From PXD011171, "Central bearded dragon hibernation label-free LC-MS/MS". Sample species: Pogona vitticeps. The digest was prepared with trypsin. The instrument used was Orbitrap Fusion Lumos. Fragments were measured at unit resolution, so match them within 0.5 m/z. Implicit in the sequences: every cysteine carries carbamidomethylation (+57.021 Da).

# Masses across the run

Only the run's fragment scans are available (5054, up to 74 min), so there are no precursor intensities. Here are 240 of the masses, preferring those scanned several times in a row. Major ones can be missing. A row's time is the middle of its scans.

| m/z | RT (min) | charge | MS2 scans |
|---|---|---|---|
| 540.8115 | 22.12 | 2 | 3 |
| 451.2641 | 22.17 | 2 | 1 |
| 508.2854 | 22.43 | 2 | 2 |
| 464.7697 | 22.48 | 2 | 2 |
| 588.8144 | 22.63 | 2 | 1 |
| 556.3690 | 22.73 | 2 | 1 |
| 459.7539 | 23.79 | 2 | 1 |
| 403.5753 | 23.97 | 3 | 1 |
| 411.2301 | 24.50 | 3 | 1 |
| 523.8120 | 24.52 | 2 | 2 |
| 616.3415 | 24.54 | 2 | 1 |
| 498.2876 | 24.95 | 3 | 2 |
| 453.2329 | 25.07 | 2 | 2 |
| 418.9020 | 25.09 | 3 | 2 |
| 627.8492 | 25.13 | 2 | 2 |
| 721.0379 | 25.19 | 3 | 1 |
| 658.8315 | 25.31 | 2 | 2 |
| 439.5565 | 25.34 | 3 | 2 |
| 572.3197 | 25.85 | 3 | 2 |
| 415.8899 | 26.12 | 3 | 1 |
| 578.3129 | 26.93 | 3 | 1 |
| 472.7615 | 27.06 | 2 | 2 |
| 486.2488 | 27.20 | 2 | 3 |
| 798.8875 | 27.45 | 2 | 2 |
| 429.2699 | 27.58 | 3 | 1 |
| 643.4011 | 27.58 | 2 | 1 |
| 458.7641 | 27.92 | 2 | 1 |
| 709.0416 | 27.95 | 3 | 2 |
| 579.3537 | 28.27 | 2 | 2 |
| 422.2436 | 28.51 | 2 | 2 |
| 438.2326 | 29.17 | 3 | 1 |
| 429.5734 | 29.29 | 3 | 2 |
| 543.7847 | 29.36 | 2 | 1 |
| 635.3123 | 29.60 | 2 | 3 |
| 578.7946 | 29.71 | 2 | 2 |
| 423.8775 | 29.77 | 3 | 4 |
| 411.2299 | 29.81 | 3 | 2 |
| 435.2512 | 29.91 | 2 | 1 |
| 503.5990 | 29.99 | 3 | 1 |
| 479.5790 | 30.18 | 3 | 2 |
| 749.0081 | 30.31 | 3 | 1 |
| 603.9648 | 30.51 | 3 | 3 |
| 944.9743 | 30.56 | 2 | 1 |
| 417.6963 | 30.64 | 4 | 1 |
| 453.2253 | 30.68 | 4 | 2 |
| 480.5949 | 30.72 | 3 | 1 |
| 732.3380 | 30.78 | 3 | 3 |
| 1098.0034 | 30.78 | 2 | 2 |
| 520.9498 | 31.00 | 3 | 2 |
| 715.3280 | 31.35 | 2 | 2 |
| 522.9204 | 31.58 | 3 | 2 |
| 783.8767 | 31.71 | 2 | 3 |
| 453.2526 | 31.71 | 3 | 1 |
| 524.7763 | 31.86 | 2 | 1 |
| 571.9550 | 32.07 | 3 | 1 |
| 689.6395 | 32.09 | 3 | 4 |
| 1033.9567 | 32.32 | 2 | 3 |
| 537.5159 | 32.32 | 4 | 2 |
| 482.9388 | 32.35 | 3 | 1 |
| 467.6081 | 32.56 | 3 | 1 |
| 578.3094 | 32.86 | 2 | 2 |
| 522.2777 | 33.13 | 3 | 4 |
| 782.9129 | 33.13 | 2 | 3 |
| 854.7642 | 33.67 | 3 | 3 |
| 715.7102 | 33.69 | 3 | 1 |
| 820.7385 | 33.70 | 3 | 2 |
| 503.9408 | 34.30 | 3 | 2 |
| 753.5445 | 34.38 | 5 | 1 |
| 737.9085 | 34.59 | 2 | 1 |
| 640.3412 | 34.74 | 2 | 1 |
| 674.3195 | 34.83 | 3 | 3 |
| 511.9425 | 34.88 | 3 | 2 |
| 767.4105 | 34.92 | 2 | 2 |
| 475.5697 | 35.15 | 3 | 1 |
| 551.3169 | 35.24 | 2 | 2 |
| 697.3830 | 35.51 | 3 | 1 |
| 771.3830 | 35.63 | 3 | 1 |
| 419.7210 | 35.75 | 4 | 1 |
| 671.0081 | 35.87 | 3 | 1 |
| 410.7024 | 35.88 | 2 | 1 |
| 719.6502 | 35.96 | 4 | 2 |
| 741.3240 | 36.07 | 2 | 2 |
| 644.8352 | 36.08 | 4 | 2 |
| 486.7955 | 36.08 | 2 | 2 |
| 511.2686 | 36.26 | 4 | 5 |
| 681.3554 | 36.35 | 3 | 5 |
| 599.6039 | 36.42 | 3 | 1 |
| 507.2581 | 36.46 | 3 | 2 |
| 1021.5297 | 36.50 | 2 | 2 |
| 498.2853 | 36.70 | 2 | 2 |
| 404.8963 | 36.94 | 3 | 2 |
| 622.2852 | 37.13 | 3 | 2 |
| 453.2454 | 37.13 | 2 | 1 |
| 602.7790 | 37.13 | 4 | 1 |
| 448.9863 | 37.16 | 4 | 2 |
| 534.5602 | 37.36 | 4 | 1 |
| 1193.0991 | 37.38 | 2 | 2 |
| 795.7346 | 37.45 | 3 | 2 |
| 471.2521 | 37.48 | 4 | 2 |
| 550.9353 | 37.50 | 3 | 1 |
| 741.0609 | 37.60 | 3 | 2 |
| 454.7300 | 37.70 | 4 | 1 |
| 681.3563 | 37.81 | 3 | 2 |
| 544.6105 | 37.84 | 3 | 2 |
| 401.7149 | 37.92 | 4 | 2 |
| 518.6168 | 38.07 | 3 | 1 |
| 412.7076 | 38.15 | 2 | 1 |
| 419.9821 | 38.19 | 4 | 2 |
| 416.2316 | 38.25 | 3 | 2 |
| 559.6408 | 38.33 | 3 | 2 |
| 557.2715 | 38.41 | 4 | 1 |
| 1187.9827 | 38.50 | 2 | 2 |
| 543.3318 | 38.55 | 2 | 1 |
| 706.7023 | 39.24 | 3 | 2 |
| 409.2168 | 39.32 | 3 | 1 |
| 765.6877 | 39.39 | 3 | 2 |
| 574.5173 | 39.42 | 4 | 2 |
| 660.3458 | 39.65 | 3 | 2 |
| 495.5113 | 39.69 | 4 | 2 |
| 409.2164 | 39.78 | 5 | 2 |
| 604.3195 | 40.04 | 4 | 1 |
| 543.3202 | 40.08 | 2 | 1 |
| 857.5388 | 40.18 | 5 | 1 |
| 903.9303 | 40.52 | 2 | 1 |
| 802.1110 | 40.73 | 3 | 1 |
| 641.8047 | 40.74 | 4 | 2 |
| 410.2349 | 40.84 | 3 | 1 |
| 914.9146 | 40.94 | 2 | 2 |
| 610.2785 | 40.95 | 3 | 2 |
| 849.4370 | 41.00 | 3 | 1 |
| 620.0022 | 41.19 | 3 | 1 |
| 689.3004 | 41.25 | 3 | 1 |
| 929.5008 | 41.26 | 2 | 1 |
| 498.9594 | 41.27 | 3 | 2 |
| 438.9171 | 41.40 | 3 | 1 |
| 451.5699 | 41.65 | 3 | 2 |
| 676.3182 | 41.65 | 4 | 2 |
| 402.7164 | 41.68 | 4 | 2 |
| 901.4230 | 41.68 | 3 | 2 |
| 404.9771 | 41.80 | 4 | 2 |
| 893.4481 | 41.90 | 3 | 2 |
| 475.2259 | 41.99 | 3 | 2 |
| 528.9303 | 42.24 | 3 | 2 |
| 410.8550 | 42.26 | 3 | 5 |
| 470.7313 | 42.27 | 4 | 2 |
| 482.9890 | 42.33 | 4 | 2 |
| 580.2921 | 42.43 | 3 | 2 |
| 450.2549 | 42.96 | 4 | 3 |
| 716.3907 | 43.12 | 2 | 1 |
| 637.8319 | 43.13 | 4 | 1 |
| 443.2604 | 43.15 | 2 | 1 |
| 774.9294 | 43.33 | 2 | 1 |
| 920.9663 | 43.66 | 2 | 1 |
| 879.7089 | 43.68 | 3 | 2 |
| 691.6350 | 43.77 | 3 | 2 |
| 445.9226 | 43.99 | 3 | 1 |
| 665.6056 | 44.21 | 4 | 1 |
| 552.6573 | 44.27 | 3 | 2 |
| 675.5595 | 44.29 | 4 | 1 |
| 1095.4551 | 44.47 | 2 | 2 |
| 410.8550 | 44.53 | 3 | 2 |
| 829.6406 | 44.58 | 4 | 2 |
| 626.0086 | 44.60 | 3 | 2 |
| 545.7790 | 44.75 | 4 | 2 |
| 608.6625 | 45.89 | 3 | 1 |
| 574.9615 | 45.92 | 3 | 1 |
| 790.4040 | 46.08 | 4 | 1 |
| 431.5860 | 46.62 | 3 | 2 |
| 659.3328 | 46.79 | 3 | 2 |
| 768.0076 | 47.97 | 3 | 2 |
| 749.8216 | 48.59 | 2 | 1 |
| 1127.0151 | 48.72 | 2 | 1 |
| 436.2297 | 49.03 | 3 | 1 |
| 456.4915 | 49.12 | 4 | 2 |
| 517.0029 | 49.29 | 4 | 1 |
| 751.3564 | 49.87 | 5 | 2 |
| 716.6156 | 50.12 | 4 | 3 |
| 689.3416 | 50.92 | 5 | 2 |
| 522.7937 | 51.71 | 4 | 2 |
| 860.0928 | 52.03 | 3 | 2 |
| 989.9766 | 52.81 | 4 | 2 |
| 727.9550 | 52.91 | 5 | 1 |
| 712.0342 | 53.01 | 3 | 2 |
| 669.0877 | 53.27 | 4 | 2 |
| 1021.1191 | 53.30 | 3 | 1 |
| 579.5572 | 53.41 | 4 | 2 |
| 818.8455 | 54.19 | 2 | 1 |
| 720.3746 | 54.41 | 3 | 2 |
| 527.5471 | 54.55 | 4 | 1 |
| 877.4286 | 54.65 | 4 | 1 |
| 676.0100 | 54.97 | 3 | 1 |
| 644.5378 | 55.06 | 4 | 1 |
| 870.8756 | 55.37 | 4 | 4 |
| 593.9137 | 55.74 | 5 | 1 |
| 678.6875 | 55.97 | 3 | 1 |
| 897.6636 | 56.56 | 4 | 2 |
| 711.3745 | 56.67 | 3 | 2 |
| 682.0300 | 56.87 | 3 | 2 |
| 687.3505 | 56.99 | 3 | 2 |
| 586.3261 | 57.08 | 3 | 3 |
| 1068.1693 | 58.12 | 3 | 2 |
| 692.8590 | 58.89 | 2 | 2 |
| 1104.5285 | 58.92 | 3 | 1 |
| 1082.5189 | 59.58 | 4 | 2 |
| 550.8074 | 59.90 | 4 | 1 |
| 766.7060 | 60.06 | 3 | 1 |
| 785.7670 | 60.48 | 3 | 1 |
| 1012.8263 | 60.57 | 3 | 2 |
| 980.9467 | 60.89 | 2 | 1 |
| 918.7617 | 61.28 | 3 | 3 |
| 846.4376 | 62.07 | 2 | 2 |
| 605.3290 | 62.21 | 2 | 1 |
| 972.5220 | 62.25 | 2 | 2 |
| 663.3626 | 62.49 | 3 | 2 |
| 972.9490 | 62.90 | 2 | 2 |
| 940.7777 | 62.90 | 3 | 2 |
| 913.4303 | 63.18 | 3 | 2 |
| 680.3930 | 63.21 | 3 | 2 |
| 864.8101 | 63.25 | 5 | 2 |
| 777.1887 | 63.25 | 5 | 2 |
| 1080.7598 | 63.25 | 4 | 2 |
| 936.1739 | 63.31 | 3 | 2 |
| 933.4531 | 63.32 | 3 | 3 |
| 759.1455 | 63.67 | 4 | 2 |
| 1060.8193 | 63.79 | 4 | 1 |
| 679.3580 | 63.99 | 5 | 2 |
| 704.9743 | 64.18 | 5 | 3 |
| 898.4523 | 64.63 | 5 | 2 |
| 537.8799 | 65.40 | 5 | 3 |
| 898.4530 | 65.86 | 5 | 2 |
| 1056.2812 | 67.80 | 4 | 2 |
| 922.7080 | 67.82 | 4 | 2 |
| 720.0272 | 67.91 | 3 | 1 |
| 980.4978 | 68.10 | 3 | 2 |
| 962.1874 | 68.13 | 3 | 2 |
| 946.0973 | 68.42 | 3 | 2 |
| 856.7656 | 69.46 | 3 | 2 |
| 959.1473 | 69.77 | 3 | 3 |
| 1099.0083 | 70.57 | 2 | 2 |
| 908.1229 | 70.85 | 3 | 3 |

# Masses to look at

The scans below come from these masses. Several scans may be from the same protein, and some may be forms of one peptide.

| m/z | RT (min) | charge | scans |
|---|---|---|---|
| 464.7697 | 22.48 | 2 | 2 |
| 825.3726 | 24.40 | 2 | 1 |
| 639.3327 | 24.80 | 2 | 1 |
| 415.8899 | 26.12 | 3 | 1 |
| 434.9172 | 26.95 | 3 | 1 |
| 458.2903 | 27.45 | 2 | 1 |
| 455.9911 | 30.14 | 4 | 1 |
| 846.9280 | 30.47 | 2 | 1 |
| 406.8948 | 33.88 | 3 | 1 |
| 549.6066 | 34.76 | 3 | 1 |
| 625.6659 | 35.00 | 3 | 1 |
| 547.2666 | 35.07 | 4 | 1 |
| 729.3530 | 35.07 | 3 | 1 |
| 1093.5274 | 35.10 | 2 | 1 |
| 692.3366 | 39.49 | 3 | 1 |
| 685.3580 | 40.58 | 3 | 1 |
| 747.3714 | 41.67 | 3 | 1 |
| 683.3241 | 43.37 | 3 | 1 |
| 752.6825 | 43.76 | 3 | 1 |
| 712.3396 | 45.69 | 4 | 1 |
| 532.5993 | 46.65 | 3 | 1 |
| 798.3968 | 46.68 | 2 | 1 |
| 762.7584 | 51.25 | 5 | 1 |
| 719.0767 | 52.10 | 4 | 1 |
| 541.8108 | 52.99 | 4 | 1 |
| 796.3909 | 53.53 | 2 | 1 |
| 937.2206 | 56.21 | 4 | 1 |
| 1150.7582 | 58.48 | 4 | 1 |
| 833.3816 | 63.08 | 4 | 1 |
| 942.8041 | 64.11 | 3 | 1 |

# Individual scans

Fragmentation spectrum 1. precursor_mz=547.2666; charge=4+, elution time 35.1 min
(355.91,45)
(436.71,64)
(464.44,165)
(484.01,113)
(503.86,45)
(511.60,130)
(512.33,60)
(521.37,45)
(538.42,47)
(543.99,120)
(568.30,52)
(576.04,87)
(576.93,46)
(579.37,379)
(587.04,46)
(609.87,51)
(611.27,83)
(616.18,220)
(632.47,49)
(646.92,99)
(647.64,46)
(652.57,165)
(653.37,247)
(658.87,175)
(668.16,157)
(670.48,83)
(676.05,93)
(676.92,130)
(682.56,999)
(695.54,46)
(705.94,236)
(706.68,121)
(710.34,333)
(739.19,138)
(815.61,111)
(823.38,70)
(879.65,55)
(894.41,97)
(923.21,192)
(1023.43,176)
Possible sequences:
* AAAQSKLNNHKEAIMDCER, firm
From: Small glutamine-rich tetratricopeptide repeat-containing protein beta isoform X1 (SGTB, A0A6J0SSJ4)
Assigned peaks:
355.91  y5²⁺
464.44  y3
512.33  y8²⁺
579.37  y4
587.04  y14³⁺
646.92  b12²⁺
652.57  b7-H2O or y16-H2O³⁺
653.37  b7-NH3
670.48  b7
682.56  b13²⁺
705.94  y18³⁺
710.34  y5
739.19  b14²⁺
815.61  y13²⁺
823.38  y6
879.65  y14²⁺
894.41  y7
923.21  y15²⁺
1023.43  y8

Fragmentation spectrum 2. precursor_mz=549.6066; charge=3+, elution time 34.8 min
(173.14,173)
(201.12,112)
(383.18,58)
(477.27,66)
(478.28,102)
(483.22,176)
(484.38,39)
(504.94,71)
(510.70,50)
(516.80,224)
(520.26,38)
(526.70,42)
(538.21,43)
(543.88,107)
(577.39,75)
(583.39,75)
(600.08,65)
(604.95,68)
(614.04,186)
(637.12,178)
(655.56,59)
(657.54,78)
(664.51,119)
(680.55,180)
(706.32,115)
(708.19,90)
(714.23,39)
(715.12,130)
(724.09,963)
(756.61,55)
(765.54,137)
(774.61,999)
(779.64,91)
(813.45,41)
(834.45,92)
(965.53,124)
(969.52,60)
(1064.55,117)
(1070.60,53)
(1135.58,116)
Possible sequences:
* VTSSHAVMKEVKESD, firm
From: Neurofilament medium polypeptide (NEFM, A0A6J0SBA8)
Assigned peaks:
173.14  a2
201.12  b2
478.28  y4
483.22  y8²⁺ or y13³⁺
516.80  y14³⁺
526.70  b10-H2O²⁺
543.88  p-H2O³⁺
577.39  y5
583.39  b6
637.12  y11²⁺
680.55  y12²⁺
706.32  y6
715.12  y13-H2O²⁺
724.09  y13²⁺
765.54  y14-H2O²⁺
774.61  y14²⁺
813.45  b8
834.45  y7
965.53  y8
1064.55  y9
1070.60  b10
1135.58  y10

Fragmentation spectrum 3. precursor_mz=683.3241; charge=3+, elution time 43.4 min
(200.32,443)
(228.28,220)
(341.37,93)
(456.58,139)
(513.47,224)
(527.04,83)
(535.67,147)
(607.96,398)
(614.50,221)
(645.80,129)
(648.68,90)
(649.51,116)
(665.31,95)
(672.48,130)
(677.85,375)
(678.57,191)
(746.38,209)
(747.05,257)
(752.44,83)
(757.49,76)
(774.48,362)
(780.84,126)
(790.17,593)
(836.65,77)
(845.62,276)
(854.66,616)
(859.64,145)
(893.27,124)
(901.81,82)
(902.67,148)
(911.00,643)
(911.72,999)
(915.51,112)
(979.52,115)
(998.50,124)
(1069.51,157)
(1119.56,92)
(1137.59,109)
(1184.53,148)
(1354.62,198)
Possible sequences:
* NILESHGLDASHCTPSGPR, firm
From: Dihydrolipoamide acetyltransferase component of pyruvate dehydrogenase complex (PDHX, A0A6J0SUB9)
Assigned peaks:
200.32  a2
228.28  b2
341.37  b3
456.58  y8²⁺
513.47  y5
535.67  y10²⁺
607.96  y17³⁺
614.50  y6
645.80  y18³⁺
649.51  y12²⁺
746.38  y14²⁺
757.49  y7-NH3
774.48  y7
790.17  y15²⁺
836.65  a8
845.62  y16-H2O²⁺
854.66  y16²⁺
911.00  y17²⁺
979.52  b9
998.50  y9
1069.51  y10
1119.56  b11-H2O
1137.59  b11
1184.53  y11
1354.62  y13

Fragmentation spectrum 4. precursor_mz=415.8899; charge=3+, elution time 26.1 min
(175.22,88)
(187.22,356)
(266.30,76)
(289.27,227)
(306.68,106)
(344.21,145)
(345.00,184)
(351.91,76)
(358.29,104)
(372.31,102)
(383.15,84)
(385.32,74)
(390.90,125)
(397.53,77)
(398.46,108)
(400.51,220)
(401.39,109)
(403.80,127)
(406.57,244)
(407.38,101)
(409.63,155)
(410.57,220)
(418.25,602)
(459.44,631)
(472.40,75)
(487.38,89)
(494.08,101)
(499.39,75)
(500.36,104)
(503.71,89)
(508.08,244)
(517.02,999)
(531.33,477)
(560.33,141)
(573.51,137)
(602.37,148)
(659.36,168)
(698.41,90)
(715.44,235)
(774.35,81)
Possible sequences:
* SKKQDGAIENR, firm
From: Calcium-transporting ATPase (ATP2B1, A0A6J0S9S0)
Assigned peaks:
175.22  y1
266.30  y4²⁺
289.27  y2
344.21  b3
418.25  y3
472.40  b4
531.33  y4
602.37  y5
659.36  y6
715.44  b7
774.35  y7

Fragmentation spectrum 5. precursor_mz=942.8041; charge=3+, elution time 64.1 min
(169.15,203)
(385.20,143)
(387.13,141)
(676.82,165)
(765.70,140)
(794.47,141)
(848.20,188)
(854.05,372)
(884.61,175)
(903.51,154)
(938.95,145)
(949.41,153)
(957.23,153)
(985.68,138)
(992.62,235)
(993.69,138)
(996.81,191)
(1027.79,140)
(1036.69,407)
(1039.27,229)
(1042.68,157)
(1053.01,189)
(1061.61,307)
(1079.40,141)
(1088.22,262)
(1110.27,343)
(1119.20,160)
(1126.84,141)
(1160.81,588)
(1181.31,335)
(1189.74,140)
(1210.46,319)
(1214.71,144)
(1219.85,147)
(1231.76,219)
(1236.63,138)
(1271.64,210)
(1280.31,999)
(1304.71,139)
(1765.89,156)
Possible sequences:
* APVPTGEVYFAENFDKGTLEGWALSK, good
From: Calnexin (CANX, A0A6J0SU44)
Assigned peaks:
169.15  b2
848.20  y15²⁺
854.05  y23³⁺
903.51  y8
957.23  y17²⁺
1061.61  y10 or b10
1088.22  y19²⁺
1181.31  y21²⁺
1189.74  y11
1231.76  y22²⁺ or b23-H2O²⁺
1280.31  y23²⁺
1304.71  y12
1765.89  y16 or b16

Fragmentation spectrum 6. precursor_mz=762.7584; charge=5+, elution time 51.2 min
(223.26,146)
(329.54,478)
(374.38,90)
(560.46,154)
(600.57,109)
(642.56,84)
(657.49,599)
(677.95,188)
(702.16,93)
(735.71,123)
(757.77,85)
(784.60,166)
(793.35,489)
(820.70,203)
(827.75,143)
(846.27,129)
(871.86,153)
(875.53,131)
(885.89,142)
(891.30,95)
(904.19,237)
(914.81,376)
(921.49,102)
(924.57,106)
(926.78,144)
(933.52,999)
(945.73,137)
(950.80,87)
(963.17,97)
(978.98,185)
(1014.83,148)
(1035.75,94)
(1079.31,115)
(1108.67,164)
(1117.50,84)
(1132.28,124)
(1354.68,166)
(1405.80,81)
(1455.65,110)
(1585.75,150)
Possible sequences:
* CAPEVTKAEHYDLAPSSSSSSVCHTPSPGLPWAQR, good
From: IQ motif and SEC7 domain-containing protein 2 isoform X1 (IQSEC2, A0ABM5FQ86)
Assigned peaks:
329.54  y5²⁺ or b3
374.38  y3
560.46  y4
657.49  y5
677.95  b19³⁺
793.35  b14²⁺
827.75  y7
885.89  b16²⁺
924.57  y8
963.17  b27³⁺
1108.67  y10
1585.75  b14

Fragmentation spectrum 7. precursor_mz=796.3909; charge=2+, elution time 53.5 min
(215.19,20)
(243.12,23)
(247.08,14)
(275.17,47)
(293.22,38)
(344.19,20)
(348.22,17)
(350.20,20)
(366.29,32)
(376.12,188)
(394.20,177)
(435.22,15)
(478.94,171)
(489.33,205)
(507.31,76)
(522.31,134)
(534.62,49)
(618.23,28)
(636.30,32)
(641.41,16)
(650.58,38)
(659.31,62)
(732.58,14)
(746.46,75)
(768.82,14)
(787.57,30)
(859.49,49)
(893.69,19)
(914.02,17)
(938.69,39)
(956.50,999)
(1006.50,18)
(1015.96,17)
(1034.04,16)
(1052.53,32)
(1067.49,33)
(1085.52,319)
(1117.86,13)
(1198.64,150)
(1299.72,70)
Possible sequences:
* [Acetyl]-SYTLEPLSHPSYR, firm
From: Neurofilament medium polypeptide (NEFM, A0A6J0SBA8)
Assigned peaks:
275.17  b2-H2O
293.22  b2
366.29  a3
376.12  b3-H2O
394.20  b3
478.94  y8²⁺
489.33  b4-H2O
507.31  b4
522.31  y4
618.23  b5-H2O
636.30  b5
650.58  y11²⁺
659.31  y5
746.46  y6
787.57  p-H2O²⁺
859.49  y7
956.50  y8
1052.53  b9-H2O
1067.49  y9-H2O
1085.52  y9
1198.64  y10
1299.72  y11

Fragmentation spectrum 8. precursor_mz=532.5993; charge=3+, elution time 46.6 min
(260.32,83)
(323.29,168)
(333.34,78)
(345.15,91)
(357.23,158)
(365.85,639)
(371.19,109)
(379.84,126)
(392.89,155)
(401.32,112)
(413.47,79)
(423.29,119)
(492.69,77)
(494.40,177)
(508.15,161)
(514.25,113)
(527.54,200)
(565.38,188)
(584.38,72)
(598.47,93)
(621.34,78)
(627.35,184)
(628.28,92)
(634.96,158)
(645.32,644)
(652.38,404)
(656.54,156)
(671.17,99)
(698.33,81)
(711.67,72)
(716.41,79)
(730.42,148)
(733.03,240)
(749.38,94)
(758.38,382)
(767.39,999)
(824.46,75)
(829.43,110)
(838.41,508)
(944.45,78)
Possible sequences:
* MNRENLADSAAYLK, firm
From: Reticulon (RTN1, A0ABM5FBZ4)
Assigned peaks:
260.32  y2
323.29  b5²⁺
379.84  b6²⁺
423.29  y3
494.40  y4
514.25  b4-NH3
565.38  y5
627.35  b5-H2O
645.32  b5
652.38  y6
716.41  b13-H2O²⁺
730.42  a6
733.03  y13²⁺
749.38  y7-H2O
758.38  b6
767.39  y7
829.43  b7
838.41  y8
944.45  b8

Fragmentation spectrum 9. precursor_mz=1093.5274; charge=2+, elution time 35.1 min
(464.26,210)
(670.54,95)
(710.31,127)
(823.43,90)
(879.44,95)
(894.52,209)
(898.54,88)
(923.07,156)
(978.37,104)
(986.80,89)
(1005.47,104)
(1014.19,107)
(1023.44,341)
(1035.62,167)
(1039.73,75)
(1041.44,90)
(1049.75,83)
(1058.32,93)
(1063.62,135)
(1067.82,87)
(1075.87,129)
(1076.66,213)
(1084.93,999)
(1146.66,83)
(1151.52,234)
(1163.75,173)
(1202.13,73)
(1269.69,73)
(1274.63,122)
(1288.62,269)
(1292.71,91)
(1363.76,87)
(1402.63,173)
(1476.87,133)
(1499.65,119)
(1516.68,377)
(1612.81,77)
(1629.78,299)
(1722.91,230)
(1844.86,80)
The same neutral mass as scan 1, at another charge and at about the same time. Recurring here: scan 1's b7, y3, y5, y6, y7, y8, y14²⁺ and y15²⁺.
Possible sequences:
* AAAQSKLNNHKEAIMDCER, firm
From: Small glutamine-rich tetratricopeptide repeat-containing protein beta isoform X1 (SGTB, A0A6J0SSJ4)
Assigned peaks:
464.26  y3
670.54  b7
710.31  y5
823.43  y6
879.44  y14²⁺
894.52  y7
898.54  b9
923.07  y15²⁺
1005.47  y8-H2O
1023.44  y8
1035.62  b10
1058.32  y18²⁺
1084.93  p-H2O²⁺
1146.66  b11-NH3
1151.52  y9
1163.75  b11
1274.63  b12-H2O
1288.62  y10
1292.71  b12
1363.76  b13
1402.63  y11
1476.87  b14
1499.65  y12-NH3
1516.68  y12
1612.81  y13-NH3
1629.78  y13
1722.91  b16
1844.86  y15

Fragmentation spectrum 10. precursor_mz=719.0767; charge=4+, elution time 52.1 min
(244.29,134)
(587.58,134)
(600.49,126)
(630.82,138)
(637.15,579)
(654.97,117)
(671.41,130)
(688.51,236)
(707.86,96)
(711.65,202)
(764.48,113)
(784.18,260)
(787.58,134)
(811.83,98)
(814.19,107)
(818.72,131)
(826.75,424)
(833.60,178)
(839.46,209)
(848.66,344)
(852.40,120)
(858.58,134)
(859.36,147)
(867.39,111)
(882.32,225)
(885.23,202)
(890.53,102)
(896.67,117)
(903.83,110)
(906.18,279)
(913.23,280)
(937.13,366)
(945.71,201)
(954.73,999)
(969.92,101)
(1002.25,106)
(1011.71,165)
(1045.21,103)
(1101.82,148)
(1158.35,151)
Possible sequences:
* ASVCAEAYNPDEEEDDIESRVIHPK, good
From: cAMP-dependent protein kinase type II-beta regulatory subunit (PRKAR2B, A0A6J0V755)
Assigned peaks:
244.29  y2
671.41  b7-H2O
784.18  y13²⁺
839.46  y14-H2O²⁺
848.66  y14²⁺
852.40  b8
906.18  y15²⁺
954.73  y16²⁺ or b17²⁺
1011.71  y17²⁺

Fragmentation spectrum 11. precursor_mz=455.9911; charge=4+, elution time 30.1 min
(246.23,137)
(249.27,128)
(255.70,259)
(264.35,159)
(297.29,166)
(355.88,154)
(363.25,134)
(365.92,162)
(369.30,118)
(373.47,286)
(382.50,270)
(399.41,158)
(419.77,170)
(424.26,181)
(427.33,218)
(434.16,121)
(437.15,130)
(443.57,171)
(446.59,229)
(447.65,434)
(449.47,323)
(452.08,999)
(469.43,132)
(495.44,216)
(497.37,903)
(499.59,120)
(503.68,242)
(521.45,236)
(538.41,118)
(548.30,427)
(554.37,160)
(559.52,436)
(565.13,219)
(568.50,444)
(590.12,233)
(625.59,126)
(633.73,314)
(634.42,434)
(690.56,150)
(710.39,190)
Possible sequences:
* KGKQIMEQDEHPRPK, firm
From: 3-ketoacyl-CoA thiolase, mitochondrial (ACAA2, A0A6J0VCB2)
Assigned peaks:
249.27  y4²⁺
424.26  b4-H2O
497.37  y4
503.68  y8²⁺ or y12³⁺
568.50  y9²⁺
633.73  y10²⁺
634.42  y5
690.56  y11²⁺

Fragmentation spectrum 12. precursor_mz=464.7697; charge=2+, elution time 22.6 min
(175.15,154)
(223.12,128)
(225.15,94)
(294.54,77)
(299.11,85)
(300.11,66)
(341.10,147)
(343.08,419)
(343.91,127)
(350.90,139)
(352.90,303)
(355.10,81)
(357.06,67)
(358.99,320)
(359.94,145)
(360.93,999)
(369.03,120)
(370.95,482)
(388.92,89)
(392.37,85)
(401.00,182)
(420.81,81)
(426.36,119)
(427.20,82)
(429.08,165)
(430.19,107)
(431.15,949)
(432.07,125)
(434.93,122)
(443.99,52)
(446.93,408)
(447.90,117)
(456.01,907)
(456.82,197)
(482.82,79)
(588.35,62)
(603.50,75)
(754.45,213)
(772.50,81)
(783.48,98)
Possible sequences: no confident match

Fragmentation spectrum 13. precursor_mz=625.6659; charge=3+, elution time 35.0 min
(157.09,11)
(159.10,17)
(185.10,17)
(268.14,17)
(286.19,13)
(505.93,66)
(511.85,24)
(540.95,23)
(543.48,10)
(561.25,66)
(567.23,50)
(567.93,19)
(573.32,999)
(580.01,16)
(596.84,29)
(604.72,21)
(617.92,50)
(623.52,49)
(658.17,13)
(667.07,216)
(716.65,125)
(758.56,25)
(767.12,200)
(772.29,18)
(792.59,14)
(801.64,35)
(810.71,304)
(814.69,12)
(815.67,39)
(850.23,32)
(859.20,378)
Possible sequences:
* SAPSTVSSSYKRHLGAAR, good
From: Neurofilament medium polypeptide (NEFM, A0A6J0SBA8)
Assigned peaks:
511.85  y14³⁺
540.95  y15³⁺
573.32  y16³⁺
596.84  y17³⁺
623.52  y11²⁺
667.07  y12²⁺
716.65  y13²⁺
767.12  y14²⁺
801.64  y15-H2O²⁺
810.71  y15²⁺
815.67  b16²⁺
859.20  y16²⁺

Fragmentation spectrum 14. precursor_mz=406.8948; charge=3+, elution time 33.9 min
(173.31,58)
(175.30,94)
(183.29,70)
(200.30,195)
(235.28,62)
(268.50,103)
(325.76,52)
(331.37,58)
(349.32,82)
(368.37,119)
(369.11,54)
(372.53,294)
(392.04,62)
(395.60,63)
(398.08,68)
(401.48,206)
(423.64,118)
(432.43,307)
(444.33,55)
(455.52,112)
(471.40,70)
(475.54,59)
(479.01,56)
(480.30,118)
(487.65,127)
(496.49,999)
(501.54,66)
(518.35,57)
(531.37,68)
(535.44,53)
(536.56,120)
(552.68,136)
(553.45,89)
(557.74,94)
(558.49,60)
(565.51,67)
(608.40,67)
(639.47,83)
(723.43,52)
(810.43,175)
Possible sequences:
* NIKQAEFGRR, firm
From: Adenosylhomocysteinase (AHCYL2, A0ABM5GLK1)
Assigned peaks:
175.30  y1
268.50  y4²⁺
368.37  y6²⁺
432.43  y7²⁺
496.49  y8²⁺
518.35  y4-NH3
535.44  y4
552.68  y9²⁺

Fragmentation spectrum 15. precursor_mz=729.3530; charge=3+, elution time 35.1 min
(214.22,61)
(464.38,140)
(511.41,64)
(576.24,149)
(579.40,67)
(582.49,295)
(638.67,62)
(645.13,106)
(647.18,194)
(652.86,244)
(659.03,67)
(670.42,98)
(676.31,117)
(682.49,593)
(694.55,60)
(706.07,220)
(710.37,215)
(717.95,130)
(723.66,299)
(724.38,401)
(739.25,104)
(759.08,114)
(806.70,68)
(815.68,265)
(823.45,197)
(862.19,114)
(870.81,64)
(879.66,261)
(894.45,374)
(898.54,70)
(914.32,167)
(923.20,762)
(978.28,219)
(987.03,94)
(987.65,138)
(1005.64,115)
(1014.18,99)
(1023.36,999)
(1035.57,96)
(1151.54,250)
The same neutral mass as scan 1, at another charge and at about the same time. Recurring here: that scan's y5, y6, y7, y8, y13²⁺, y14²⁺, y15²⁺ and y18³⁺.
Possible sequences:
* AAAQSKLNNHKEAIMDCER, firm
From: Small glutamine-rich tetratricopeptide repeat-containing protein beta isoform X1 (SGTB, A0A6J0SSJ4)
Assigned peaks:
214.22  b3
464.38  y3
576.24  y9²⁺
579.40  y4
582.49  b11²⁺
645.13  y10²⁺
647.18  b12²⁺
670.42  b7
682.49  b13²⁺
706.07  y18³⁺
710.37  y5
723.66  p-H2O³⁺
739.25  b14²⁺
759.08  y12²⁺
815.68  y13²⁺
823.45  y6
862.19  b16²⁺
879.66  y14²⁺
894.45  y7
898.54  b9
923.20  y15²⁺
978.28  y16-H2O²⁺
987.03  y16²⁺
1023.36  y8
1035.57  b10
1151.54  y9

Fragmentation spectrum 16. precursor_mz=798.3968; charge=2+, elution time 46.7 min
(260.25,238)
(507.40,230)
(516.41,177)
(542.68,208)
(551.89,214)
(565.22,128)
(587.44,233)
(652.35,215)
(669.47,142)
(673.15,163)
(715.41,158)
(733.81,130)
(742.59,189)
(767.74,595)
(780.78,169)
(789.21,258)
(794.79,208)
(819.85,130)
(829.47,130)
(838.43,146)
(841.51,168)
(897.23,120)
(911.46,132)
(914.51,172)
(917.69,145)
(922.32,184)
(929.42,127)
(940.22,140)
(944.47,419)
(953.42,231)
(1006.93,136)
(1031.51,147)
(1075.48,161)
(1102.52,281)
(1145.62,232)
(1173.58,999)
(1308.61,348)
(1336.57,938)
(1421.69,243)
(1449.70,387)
Same neutral mass as scan 8, at another charge and at about the same time. Shared peaks include scan 8's b7, b8, y2, y6 and y8.
Possible sequences:
* MNRENLADSAAYLK, firm
From: Reticulon (RTN1, A0ABM5FBZ4)
Assigned peaks:
260.25  y2
516.41  b9²⁺
551.89  b10²⁺
587.44  b11²⁺
652.35  y6
829.47  b7
838.43  y8
944.47  b8
1031.51  b9
1102.52  b10
1145.62  a11
1173.58  b11
1308.61  a12
1336.57  b12
1421.69  a13
1449.70  b13

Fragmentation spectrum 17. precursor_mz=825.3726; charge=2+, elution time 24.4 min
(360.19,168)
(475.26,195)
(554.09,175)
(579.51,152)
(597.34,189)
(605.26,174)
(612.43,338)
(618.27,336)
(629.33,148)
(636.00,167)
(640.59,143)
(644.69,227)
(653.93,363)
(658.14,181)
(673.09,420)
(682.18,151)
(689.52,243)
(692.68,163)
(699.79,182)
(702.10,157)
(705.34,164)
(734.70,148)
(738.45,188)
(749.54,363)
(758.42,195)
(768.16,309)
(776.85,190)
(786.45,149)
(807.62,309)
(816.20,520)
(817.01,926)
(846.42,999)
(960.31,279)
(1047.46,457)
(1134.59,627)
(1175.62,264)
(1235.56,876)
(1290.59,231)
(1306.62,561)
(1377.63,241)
Possible sequences:
* GGSAAATSSNPHHDNAR, firm
From: Mitochondrial fission factor (MFF, A0A6J0TIN8)
Assigned peaks:
360.19  y3
475.26  y4
612.43  y5
618.27  y11²⁺
653.93  y12²⁺
689.52  y13²⁺
738.45  b16²⁺
749.54  y6
786.45  b10-H2O
816.20  p-H2O²⁺
846.42  y7
1047.46  y9
1134.59  y10
1175.62  b13
1235.56  y11
1290.59  b14
1306.62  y12
1377.63  y13

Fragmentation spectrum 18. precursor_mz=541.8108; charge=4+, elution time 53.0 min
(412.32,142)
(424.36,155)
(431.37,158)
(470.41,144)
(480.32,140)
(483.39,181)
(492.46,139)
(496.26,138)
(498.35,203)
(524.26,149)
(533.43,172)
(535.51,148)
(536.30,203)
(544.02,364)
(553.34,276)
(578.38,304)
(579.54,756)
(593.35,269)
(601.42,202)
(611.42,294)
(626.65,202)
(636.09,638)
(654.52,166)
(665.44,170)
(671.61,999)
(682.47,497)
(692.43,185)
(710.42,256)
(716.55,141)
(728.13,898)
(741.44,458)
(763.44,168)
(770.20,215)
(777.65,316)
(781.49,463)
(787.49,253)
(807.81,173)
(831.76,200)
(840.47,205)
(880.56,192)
Possible sequences:
* QASPNIVIALAGNKADLANKR, firm
From: small monomeric GTPase (RAB5B, A0A6J0SQ07)
Assigned peaks:
498.35  b5
544.02  y10²⁺
579.54  y11²⁺
593.35  b6-H2O
601.42  y5
611.42  b6
636.09  y12²⁺
671.61  y13²⁺
692.43  b7-H2O
710.42  b7
728.13  y14²⁺
777.65  y15²⁺
787.49  y7

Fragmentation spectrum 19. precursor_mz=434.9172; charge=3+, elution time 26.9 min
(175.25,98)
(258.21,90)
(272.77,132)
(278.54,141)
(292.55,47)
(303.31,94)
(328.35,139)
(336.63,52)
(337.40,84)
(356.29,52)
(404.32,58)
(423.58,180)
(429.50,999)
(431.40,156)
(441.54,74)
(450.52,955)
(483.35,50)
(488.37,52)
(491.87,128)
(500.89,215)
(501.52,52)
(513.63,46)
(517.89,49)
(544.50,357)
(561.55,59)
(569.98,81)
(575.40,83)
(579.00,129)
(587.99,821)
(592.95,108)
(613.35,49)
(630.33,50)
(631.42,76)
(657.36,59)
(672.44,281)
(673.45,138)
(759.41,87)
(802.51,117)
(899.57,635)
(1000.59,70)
Possible sequences: unassigned

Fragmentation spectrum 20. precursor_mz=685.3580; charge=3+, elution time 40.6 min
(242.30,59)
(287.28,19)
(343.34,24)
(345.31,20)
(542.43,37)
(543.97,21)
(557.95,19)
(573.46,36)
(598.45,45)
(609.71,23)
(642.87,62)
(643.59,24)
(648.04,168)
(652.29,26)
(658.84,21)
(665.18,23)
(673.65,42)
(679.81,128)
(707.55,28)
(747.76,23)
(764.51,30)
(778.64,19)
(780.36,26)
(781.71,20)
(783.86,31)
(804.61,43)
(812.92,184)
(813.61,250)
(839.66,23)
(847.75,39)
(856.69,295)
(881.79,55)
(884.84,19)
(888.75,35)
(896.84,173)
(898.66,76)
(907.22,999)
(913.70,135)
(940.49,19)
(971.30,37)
Possible sequences:
* LKTSPNEGLSGNPADIERR, firm
From: Calcium-transporting ATPase (ATP2B1, A0A6J0S9S0)
Assigned peaks:
242.30  b2
343.34  b3
573.46  y4
642.87  y12²⁺
648.04  y18³⁺
679.81  p-H2O³⁺
707.55  y13²⁺
764.51  y14²⁺
812.92  y15²⁺
856.69  y7 or y16²⁺
907.22  y17²⁺
971.30  y18²⁺

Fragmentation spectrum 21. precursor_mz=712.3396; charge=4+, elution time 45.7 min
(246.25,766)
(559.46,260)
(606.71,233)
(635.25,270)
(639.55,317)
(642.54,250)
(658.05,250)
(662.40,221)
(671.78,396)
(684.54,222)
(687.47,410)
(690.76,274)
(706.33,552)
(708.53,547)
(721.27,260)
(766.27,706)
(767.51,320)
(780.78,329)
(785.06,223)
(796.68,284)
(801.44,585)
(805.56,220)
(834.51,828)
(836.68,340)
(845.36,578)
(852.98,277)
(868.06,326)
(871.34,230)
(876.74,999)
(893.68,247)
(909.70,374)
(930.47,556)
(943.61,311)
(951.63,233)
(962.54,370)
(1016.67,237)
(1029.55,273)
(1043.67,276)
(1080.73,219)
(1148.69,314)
Possible sequences:
* SMVKTHMDVKENMESHQFQVVDAR, firm
From: Sulfurtransferase (MPST, A0A6J0T3Y8)
Assigned peaks:
246.25  y2
559.46  y5
606.71  y15³⁺
671.78  b17³⁺
684.54  b6
687.47  y6
766.27  b13²⁺
780.78  y13²⁺
796.68  b20³⁺
801.44  y20³⁺
834.51  y7
845.36  y14²⁺
868.06  b22³⁺
909.70  y15²⁺
930.47  b8
962.54  y8
1016.67  y17²⁺
1029.55  b9
1080.73  b18²⁺

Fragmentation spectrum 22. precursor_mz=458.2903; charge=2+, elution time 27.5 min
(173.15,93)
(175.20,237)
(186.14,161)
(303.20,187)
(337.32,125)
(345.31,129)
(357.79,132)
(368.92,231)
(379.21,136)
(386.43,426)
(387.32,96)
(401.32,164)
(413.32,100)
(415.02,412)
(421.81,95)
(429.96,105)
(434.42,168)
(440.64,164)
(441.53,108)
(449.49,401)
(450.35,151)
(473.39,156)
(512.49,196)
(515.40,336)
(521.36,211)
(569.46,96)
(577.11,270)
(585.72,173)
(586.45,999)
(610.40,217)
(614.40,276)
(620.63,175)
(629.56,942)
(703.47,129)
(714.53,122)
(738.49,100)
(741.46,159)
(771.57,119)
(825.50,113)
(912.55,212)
Possible sequences:
* SGGKAKLVR, firm
From: cAMP-regulated phosphoprotein 21 isoform X1 (ARPP21, A0ABM5GQI6)
Assigned peaks:
175.20  y1
357.79  y6²⁺
386.43  y7²⁺
387.32  y3
401.32  b5
415.02  y8²⁺
449.49  p-H2O²⁺
515.40  y4
569.46  y5-NH3
586.45  y5
614.40  a7
714.53  y6
741.46  b8
771.57  y7

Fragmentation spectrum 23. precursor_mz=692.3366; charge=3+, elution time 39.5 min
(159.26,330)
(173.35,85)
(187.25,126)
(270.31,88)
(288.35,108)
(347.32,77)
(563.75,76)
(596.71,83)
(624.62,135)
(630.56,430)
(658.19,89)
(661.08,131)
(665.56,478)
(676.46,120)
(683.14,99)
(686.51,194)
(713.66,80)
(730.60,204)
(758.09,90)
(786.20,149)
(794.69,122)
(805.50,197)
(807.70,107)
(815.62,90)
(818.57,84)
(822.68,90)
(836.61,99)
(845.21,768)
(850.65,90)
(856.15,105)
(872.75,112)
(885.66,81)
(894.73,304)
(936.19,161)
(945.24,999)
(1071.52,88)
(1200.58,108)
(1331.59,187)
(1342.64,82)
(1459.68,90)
Possible sequences:
* SVTVTQKMEEHEETVAEK, firm
From: Neurofilament medium polypeptide (NEFM, A0A6J0SBA8)
Assigned peaks:
159.26  a2
187.25  b2
270.31  b3-H2O
288.35  b3
347.32  y3
563.75  y14³⁺
596.71  y15³⁺
630.56  y16³⁺
676.46  y6
686.51  p-H2O³⁺
730.60  y12²⁺
794.69  y13²⁺
805.50  y7
815.62  b14²⁺
845.21  y14²⁺
856.15  b15-H2O²⁺
885.66  y15-H2O²⁺
894.73  y15²⁺
936.19  y16-H2O²⁺
945.24  y16²⁺
1071.52  y9
1200.58  y10
1331.59  y11
1459.68  y12

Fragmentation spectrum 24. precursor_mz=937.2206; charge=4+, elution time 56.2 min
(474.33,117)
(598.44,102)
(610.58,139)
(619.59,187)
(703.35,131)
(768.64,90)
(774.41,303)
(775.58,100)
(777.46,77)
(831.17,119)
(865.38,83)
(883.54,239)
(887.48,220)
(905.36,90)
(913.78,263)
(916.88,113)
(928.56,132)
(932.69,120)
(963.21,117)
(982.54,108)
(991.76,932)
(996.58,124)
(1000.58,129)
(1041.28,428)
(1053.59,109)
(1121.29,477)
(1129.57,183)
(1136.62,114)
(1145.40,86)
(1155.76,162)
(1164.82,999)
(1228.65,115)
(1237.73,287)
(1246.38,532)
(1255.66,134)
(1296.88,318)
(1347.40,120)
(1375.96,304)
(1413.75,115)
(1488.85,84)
Possible sequences:
* [Acetyl]-SKGPSVGIDLGTTYSCVGVFQHGKVEIIANDQGNR, firm
From: a variant or close relative of Heat shock cognate 71 kDa protein-like (LOC110089618, A0A6J0VCT5)
Assigned peaks:
474.33  y4
598.44  b6
703.35  y6
774.41  y7
775.58  y7 M+1
831.17  y22³⁺ or y15-H2O²⁺
883.54  b9
887.48  y8
913.78  y16²⁺
963.21  y17²⁺
982.54  y9-H2O or y18-H2O²⁺
991.76  y18²⁺
996.58  b10
1000.58  y9
1041.28  y19²⁺
1053.59  b11
1121.29  y20²⁺
1129.57  y10
1136.62  b12-H2O
1155.76  y21-H2O²⁺
1164.82  y21²⁺
1228.65  y11
1237.73  b13-H2O
1246.38  y22²⁺
1255.66  b13
1296.88  y23²⁺
1347.40  y24²⁺
1375.96  y25²⁺
1413.75  y13
1488.85  b15-NH3

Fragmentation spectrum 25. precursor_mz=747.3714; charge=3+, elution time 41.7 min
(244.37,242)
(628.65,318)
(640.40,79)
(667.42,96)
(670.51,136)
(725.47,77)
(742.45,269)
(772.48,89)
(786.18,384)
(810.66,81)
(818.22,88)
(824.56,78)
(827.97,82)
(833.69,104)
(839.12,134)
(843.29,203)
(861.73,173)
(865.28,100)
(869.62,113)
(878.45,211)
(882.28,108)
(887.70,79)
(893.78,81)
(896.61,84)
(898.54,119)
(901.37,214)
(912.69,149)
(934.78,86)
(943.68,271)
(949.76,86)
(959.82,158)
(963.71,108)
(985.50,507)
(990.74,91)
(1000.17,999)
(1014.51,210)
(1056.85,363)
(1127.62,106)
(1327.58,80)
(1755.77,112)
Possible sequences: none found

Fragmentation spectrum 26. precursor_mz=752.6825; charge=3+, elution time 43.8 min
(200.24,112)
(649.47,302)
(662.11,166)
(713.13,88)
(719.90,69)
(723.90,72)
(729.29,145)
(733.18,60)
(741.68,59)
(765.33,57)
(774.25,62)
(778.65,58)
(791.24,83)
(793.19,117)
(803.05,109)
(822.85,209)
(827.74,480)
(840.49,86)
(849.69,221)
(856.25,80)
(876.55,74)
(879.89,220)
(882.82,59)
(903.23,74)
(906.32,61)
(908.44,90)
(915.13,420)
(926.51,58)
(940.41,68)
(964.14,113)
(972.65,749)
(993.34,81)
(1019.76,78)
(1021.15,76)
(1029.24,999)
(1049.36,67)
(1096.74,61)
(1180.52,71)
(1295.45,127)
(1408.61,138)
Possible sequences:
* AKIDMNSNNGCMRDPTLYR, good
From: Bifunctional glutamate/proline--tRNA ligase isoform X1 (EPRS1, A0ABM5FM87)
Assigned peaks:
200.24  b2
649.47  y5
729.29  y18³⁺
840.49  y14-H2O²⁺
849.69  y14²⁺
856.25  b8-H2O
915.13  y15²⁺
972.65  y16²⁺
1029.24  y17²⁺

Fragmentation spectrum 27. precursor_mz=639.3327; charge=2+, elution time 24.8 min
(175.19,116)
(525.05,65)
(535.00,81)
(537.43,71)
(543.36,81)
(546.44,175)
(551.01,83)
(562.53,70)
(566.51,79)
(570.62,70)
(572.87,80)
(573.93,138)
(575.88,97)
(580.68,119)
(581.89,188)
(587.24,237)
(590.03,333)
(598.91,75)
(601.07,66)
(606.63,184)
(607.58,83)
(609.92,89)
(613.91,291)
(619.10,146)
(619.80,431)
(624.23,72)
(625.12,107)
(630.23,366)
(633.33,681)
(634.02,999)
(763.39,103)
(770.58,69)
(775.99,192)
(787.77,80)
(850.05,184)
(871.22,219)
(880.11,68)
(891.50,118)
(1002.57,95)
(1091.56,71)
Possible sequences:
* VSAEKETKEEK, firm
From: Neurofilament medium polypeptide (NEFM, A0A6J0SBA8)
Assigned peaks:
537.43  y9-H2O²⁺
546.44  y9²⁺
566.51  b10²⁺
590.03  y10²⁺
630.23  p-H2O²⁺
634.02  y5
763.39  y6
891.50  y7
1002.57  b9
1091.56  y9

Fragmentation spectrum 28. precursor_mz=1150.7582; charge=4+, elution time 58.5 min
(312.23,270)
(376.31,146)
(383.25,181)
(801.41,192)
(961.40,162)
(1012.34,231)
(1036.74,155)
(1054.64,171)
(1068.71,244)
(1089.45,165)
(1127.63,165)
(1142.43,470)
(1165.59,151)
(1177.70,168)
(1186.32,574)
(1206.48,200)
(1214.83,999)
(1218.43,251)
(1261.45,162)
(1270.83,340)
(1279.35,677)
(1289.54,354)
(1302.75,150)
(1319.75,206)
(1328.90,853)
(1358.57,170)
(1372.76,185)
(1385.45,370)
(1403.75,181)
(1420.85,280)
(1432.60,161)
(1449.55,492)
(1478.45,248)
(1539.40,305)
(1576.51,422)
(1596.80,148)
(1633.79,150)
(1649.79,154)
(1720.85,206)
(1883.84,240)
Possible sequences:
* CIYCGFCQEACPVDAIVEGPNFEYSTETHEELLYNKEK, firm
From: NADH dehydrogenase [ubiquinone] iron-sulfur protein 8, mitochondrial (NDUFS8, A0ABM5F7U3)
Assigned peaks:
801.41  b6
961.40  b7
1036.74  y8
1089.45  b8
1165.59  y9
1186.32  y19²⁺
1214.83  y20²⁺
1218.43  b9
1261.45  a10 or y32-H2O³⁺
1279.35  y21²⁺
1289.54  b10
1302.75  y10
1319.75  y22-H2O²⁺
1328.90  y22²⁺
1385.45  y23²⁺
1403.75  y11
1420.85  y24²⁺
1432.60  b11-NH3
1449.55  b11
1478.45  y25²⁺
1576.51  y27²⁺
1633.79  y13
1649.79  b28²⁺
1720.85  y14
1883.84  y15

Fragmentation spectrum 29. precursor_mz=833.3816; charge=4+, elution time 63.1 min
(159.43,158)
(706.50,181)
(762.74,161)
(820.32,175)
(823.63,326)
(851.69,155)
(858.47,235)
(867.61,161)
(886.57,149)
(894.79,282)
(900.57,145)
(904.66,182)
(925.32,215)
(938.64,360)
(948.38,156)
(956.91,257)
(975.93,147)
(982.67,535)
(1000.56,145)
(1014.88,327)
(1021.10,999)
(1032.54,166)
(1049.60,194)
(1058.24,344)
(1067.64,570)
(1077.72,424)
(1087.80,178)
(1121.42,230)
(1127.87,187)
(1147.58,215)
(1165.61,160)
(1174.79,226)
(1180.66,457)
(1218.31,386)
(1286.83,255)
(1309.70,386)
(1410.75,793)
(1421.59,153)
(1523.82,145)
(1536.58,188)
Possible sequences:
* TGLDGDSLHSSSGGFCNDITELEDSFSKQVK, firm
From: IQ motif and SEC7 domain-containing protein 2 isoform X1 (IQSEC2, A0ABM5FQ86)
Assigned peaks:
762.74  y13²⁺
820.32  y14²⁺
823.63  y7
858.47  y23³⁺
904.66  b18²⁺
938.64  y8
956.91  y16²⁺
1049.60  y9-H2O
1058.24  y29³⁺
1067.64  y9
1087.80  y19²⁺
1165.61  y21-H2O²⁺
1174.79  y21²⁺
1180.66  y10
1218.31  y22²⁺
1286.83  y23²⁺
1309.70  y11
1410.75  y12
1523.82  y13

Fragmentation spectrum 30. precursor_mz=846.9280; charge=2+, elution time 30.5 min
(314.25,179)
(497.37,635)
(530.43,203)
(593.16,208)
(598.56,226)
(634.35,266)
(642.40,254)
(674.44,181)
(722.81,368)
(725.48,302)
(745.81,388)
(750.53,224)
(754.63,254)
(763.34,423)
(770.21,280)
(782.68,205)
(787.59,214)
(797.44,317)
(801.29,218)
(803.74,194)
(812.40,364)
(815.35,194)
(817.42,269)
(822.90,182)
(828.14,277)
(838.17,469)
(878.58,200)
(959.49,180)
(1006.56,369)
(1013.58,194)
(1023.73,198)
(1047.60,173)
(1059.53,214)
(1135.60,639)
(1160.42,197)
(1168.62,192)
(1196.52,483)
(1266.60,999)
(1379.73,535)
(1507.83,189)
Possible sequences:
* GKQIMEQDEHPRPK, firm
From: 3-ketoacyl-CoA thiolase, mitochondrial (ACAA2, A0A6J0VCB2)
Assigned peaks:
314.25  b3
497.37  y4
530.43  a5 or b9²⁺
634.35  y5
725.48  b12²⁺
754.63  y12²⁺
763.34  y6
797.44  b7-H2O
815.35  b7
838.17  p-H2O²⁺
878.58  y7
1006.56  y8
1059.53  b9
1135.60  y9
1168.62  a10
1196.52  b10
1266.60  y10
1379.73  y11
1507.83  y12

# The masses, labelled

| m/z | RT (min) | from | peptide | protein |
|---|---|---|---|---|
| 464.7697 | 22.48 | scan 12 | unknown | - |
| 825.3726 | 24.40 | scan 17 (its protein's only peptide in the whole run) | GGSAAATSSNPHHDNAR | MFF (rests on one peptide) |
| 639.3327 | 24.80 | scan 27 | VSAEKETKEEK | NEFM |
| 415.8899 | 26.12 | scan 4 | SKKQDGAIENR | ATP2B1 |
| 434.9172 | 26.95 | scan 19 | unknown | - |
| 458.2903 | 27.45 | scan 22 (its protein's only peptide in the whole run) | SGGKAKLVR | ARPP21 (rests on one peptide) |
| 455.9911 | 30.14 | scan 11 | KGKQIMEQDEHPRPK | ACAA2 |
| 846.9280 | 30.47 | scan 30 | GKQIMEQDEHPRPK | ACAA2 |
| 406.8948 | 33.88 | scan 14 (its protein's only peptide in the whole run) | NIKQAEFGRR | AHCYL2 (rests on one peptide) |
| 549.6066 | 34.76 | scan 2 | VTSSHAVMKEVKESD | NEFM |
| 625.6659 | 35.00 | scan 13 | SAPSTVSSSYKRHLGAAR | NEFM |
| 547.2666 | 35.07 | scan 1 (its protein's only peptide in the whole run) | AAAQSKLNNHKEAIMDCER | SGTB (rests on one peptide) |
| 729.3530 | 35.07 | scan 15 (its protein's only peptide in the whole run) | AAAQSKLNNHKEAIMDCER | SGTB (rests on one peptide) |
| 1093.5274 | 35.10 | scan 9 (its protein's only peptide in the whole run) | AAAQSKLNNHKEAIMDCER | SGTB (rests on one peptide) |
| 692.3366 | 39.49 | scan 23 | SVTVTQKMEEHEETVAEK | NEFM |
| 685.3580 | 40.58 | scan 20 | LKTSPNEGLSGNPADIERR | ATP2B1 |
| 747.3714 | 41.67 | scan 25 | unknown | - |
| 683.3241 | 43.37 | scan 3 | NILESHGLDASHCTPSGPR | PDHX |
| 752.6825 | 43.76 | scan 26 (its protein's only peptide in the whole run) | AKIDMNSNNGCMRDPTLYR | EPRS1 (rests on one peptide) |
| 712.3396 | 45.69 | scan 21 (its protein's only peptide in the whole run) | SMVKTHMDVKENMESHQFQVVDAR | MPST (rests on one peptide) |
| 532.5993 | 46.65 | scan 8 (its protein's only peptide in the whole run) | MNRENLADSAAYLK | RTN1 (rests on one peptide) |
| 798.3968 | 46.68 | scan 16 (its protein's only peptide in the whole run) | MNRENLADSAAYLK | RTN1 (rests on one peptide) |
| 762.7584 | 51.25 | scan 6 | CAPEVTKAEHYDLAPSSSSSSVCHTPSPGLPWAQR | IQSEC2 |
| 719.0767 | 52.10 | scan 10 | ASVCAEAYNPDEEEDDIESRVIHPK | PRKAR2B |
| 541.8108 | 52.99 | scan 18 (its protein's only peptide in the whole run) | QASPNIVIALAGNKADLANKR | RAB5B (rests on one peptide) |
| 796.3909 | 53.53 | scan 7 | [Acetyl]-SYTLEPLSHPSYR | NEFM |
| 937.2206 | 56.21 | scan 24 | [Acetyl]-SKGPSVGIDLGTTYSCVGVFQHGKVEIIANDQGNR | a variant or close relative of Heat shock cognate 71 kDa protein-like (A0A6J0VCT5) |
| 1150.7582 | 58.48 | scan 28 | CIYCGFCQEACPVDAIVEGPNFEYSTETHEELLYNKEK | NDUFS8 |
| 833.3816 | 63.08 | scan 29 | TGLDGDSLHSSSGGFCNDITELEDSFSKQVK | IQSEC2 |
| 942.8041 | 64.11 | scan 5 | APVPTGEVYFAENFDKGTLEGWALSK | CANX |

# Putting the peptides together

- Scans 2, 7, 13, 23 and 27: 5 peptides of Neurofilament medium polypeptide (NEFM, A0A6J0SBA8). These scans cover residues 2-14, 42-59, 800-810, 897-914 and 924-938 of its 938 residues.
- Scans 4 and 20: 2 peptides of Calcium-transporting ATPase (ATP2B1, A0A6J0S9S0). These scans cover residues 62-80 and 310-320 of its 1248 residues.
- Scans 6 and 29: 2 peptides of IQ motif and SEC7 domain-containing protein 2 isoform X1 (IQSEC2, A0ABM5FQ86). These scans cover residues 288-322 and 465-495 of its 1539 residues.
- Scans 11 and 30: 2 peptides of 3-ketoacyl-CoA thiolase, mitochondrial (ACAA2, A0A6J0VCB2). These scans cover residues 212-226 of its 397 residues.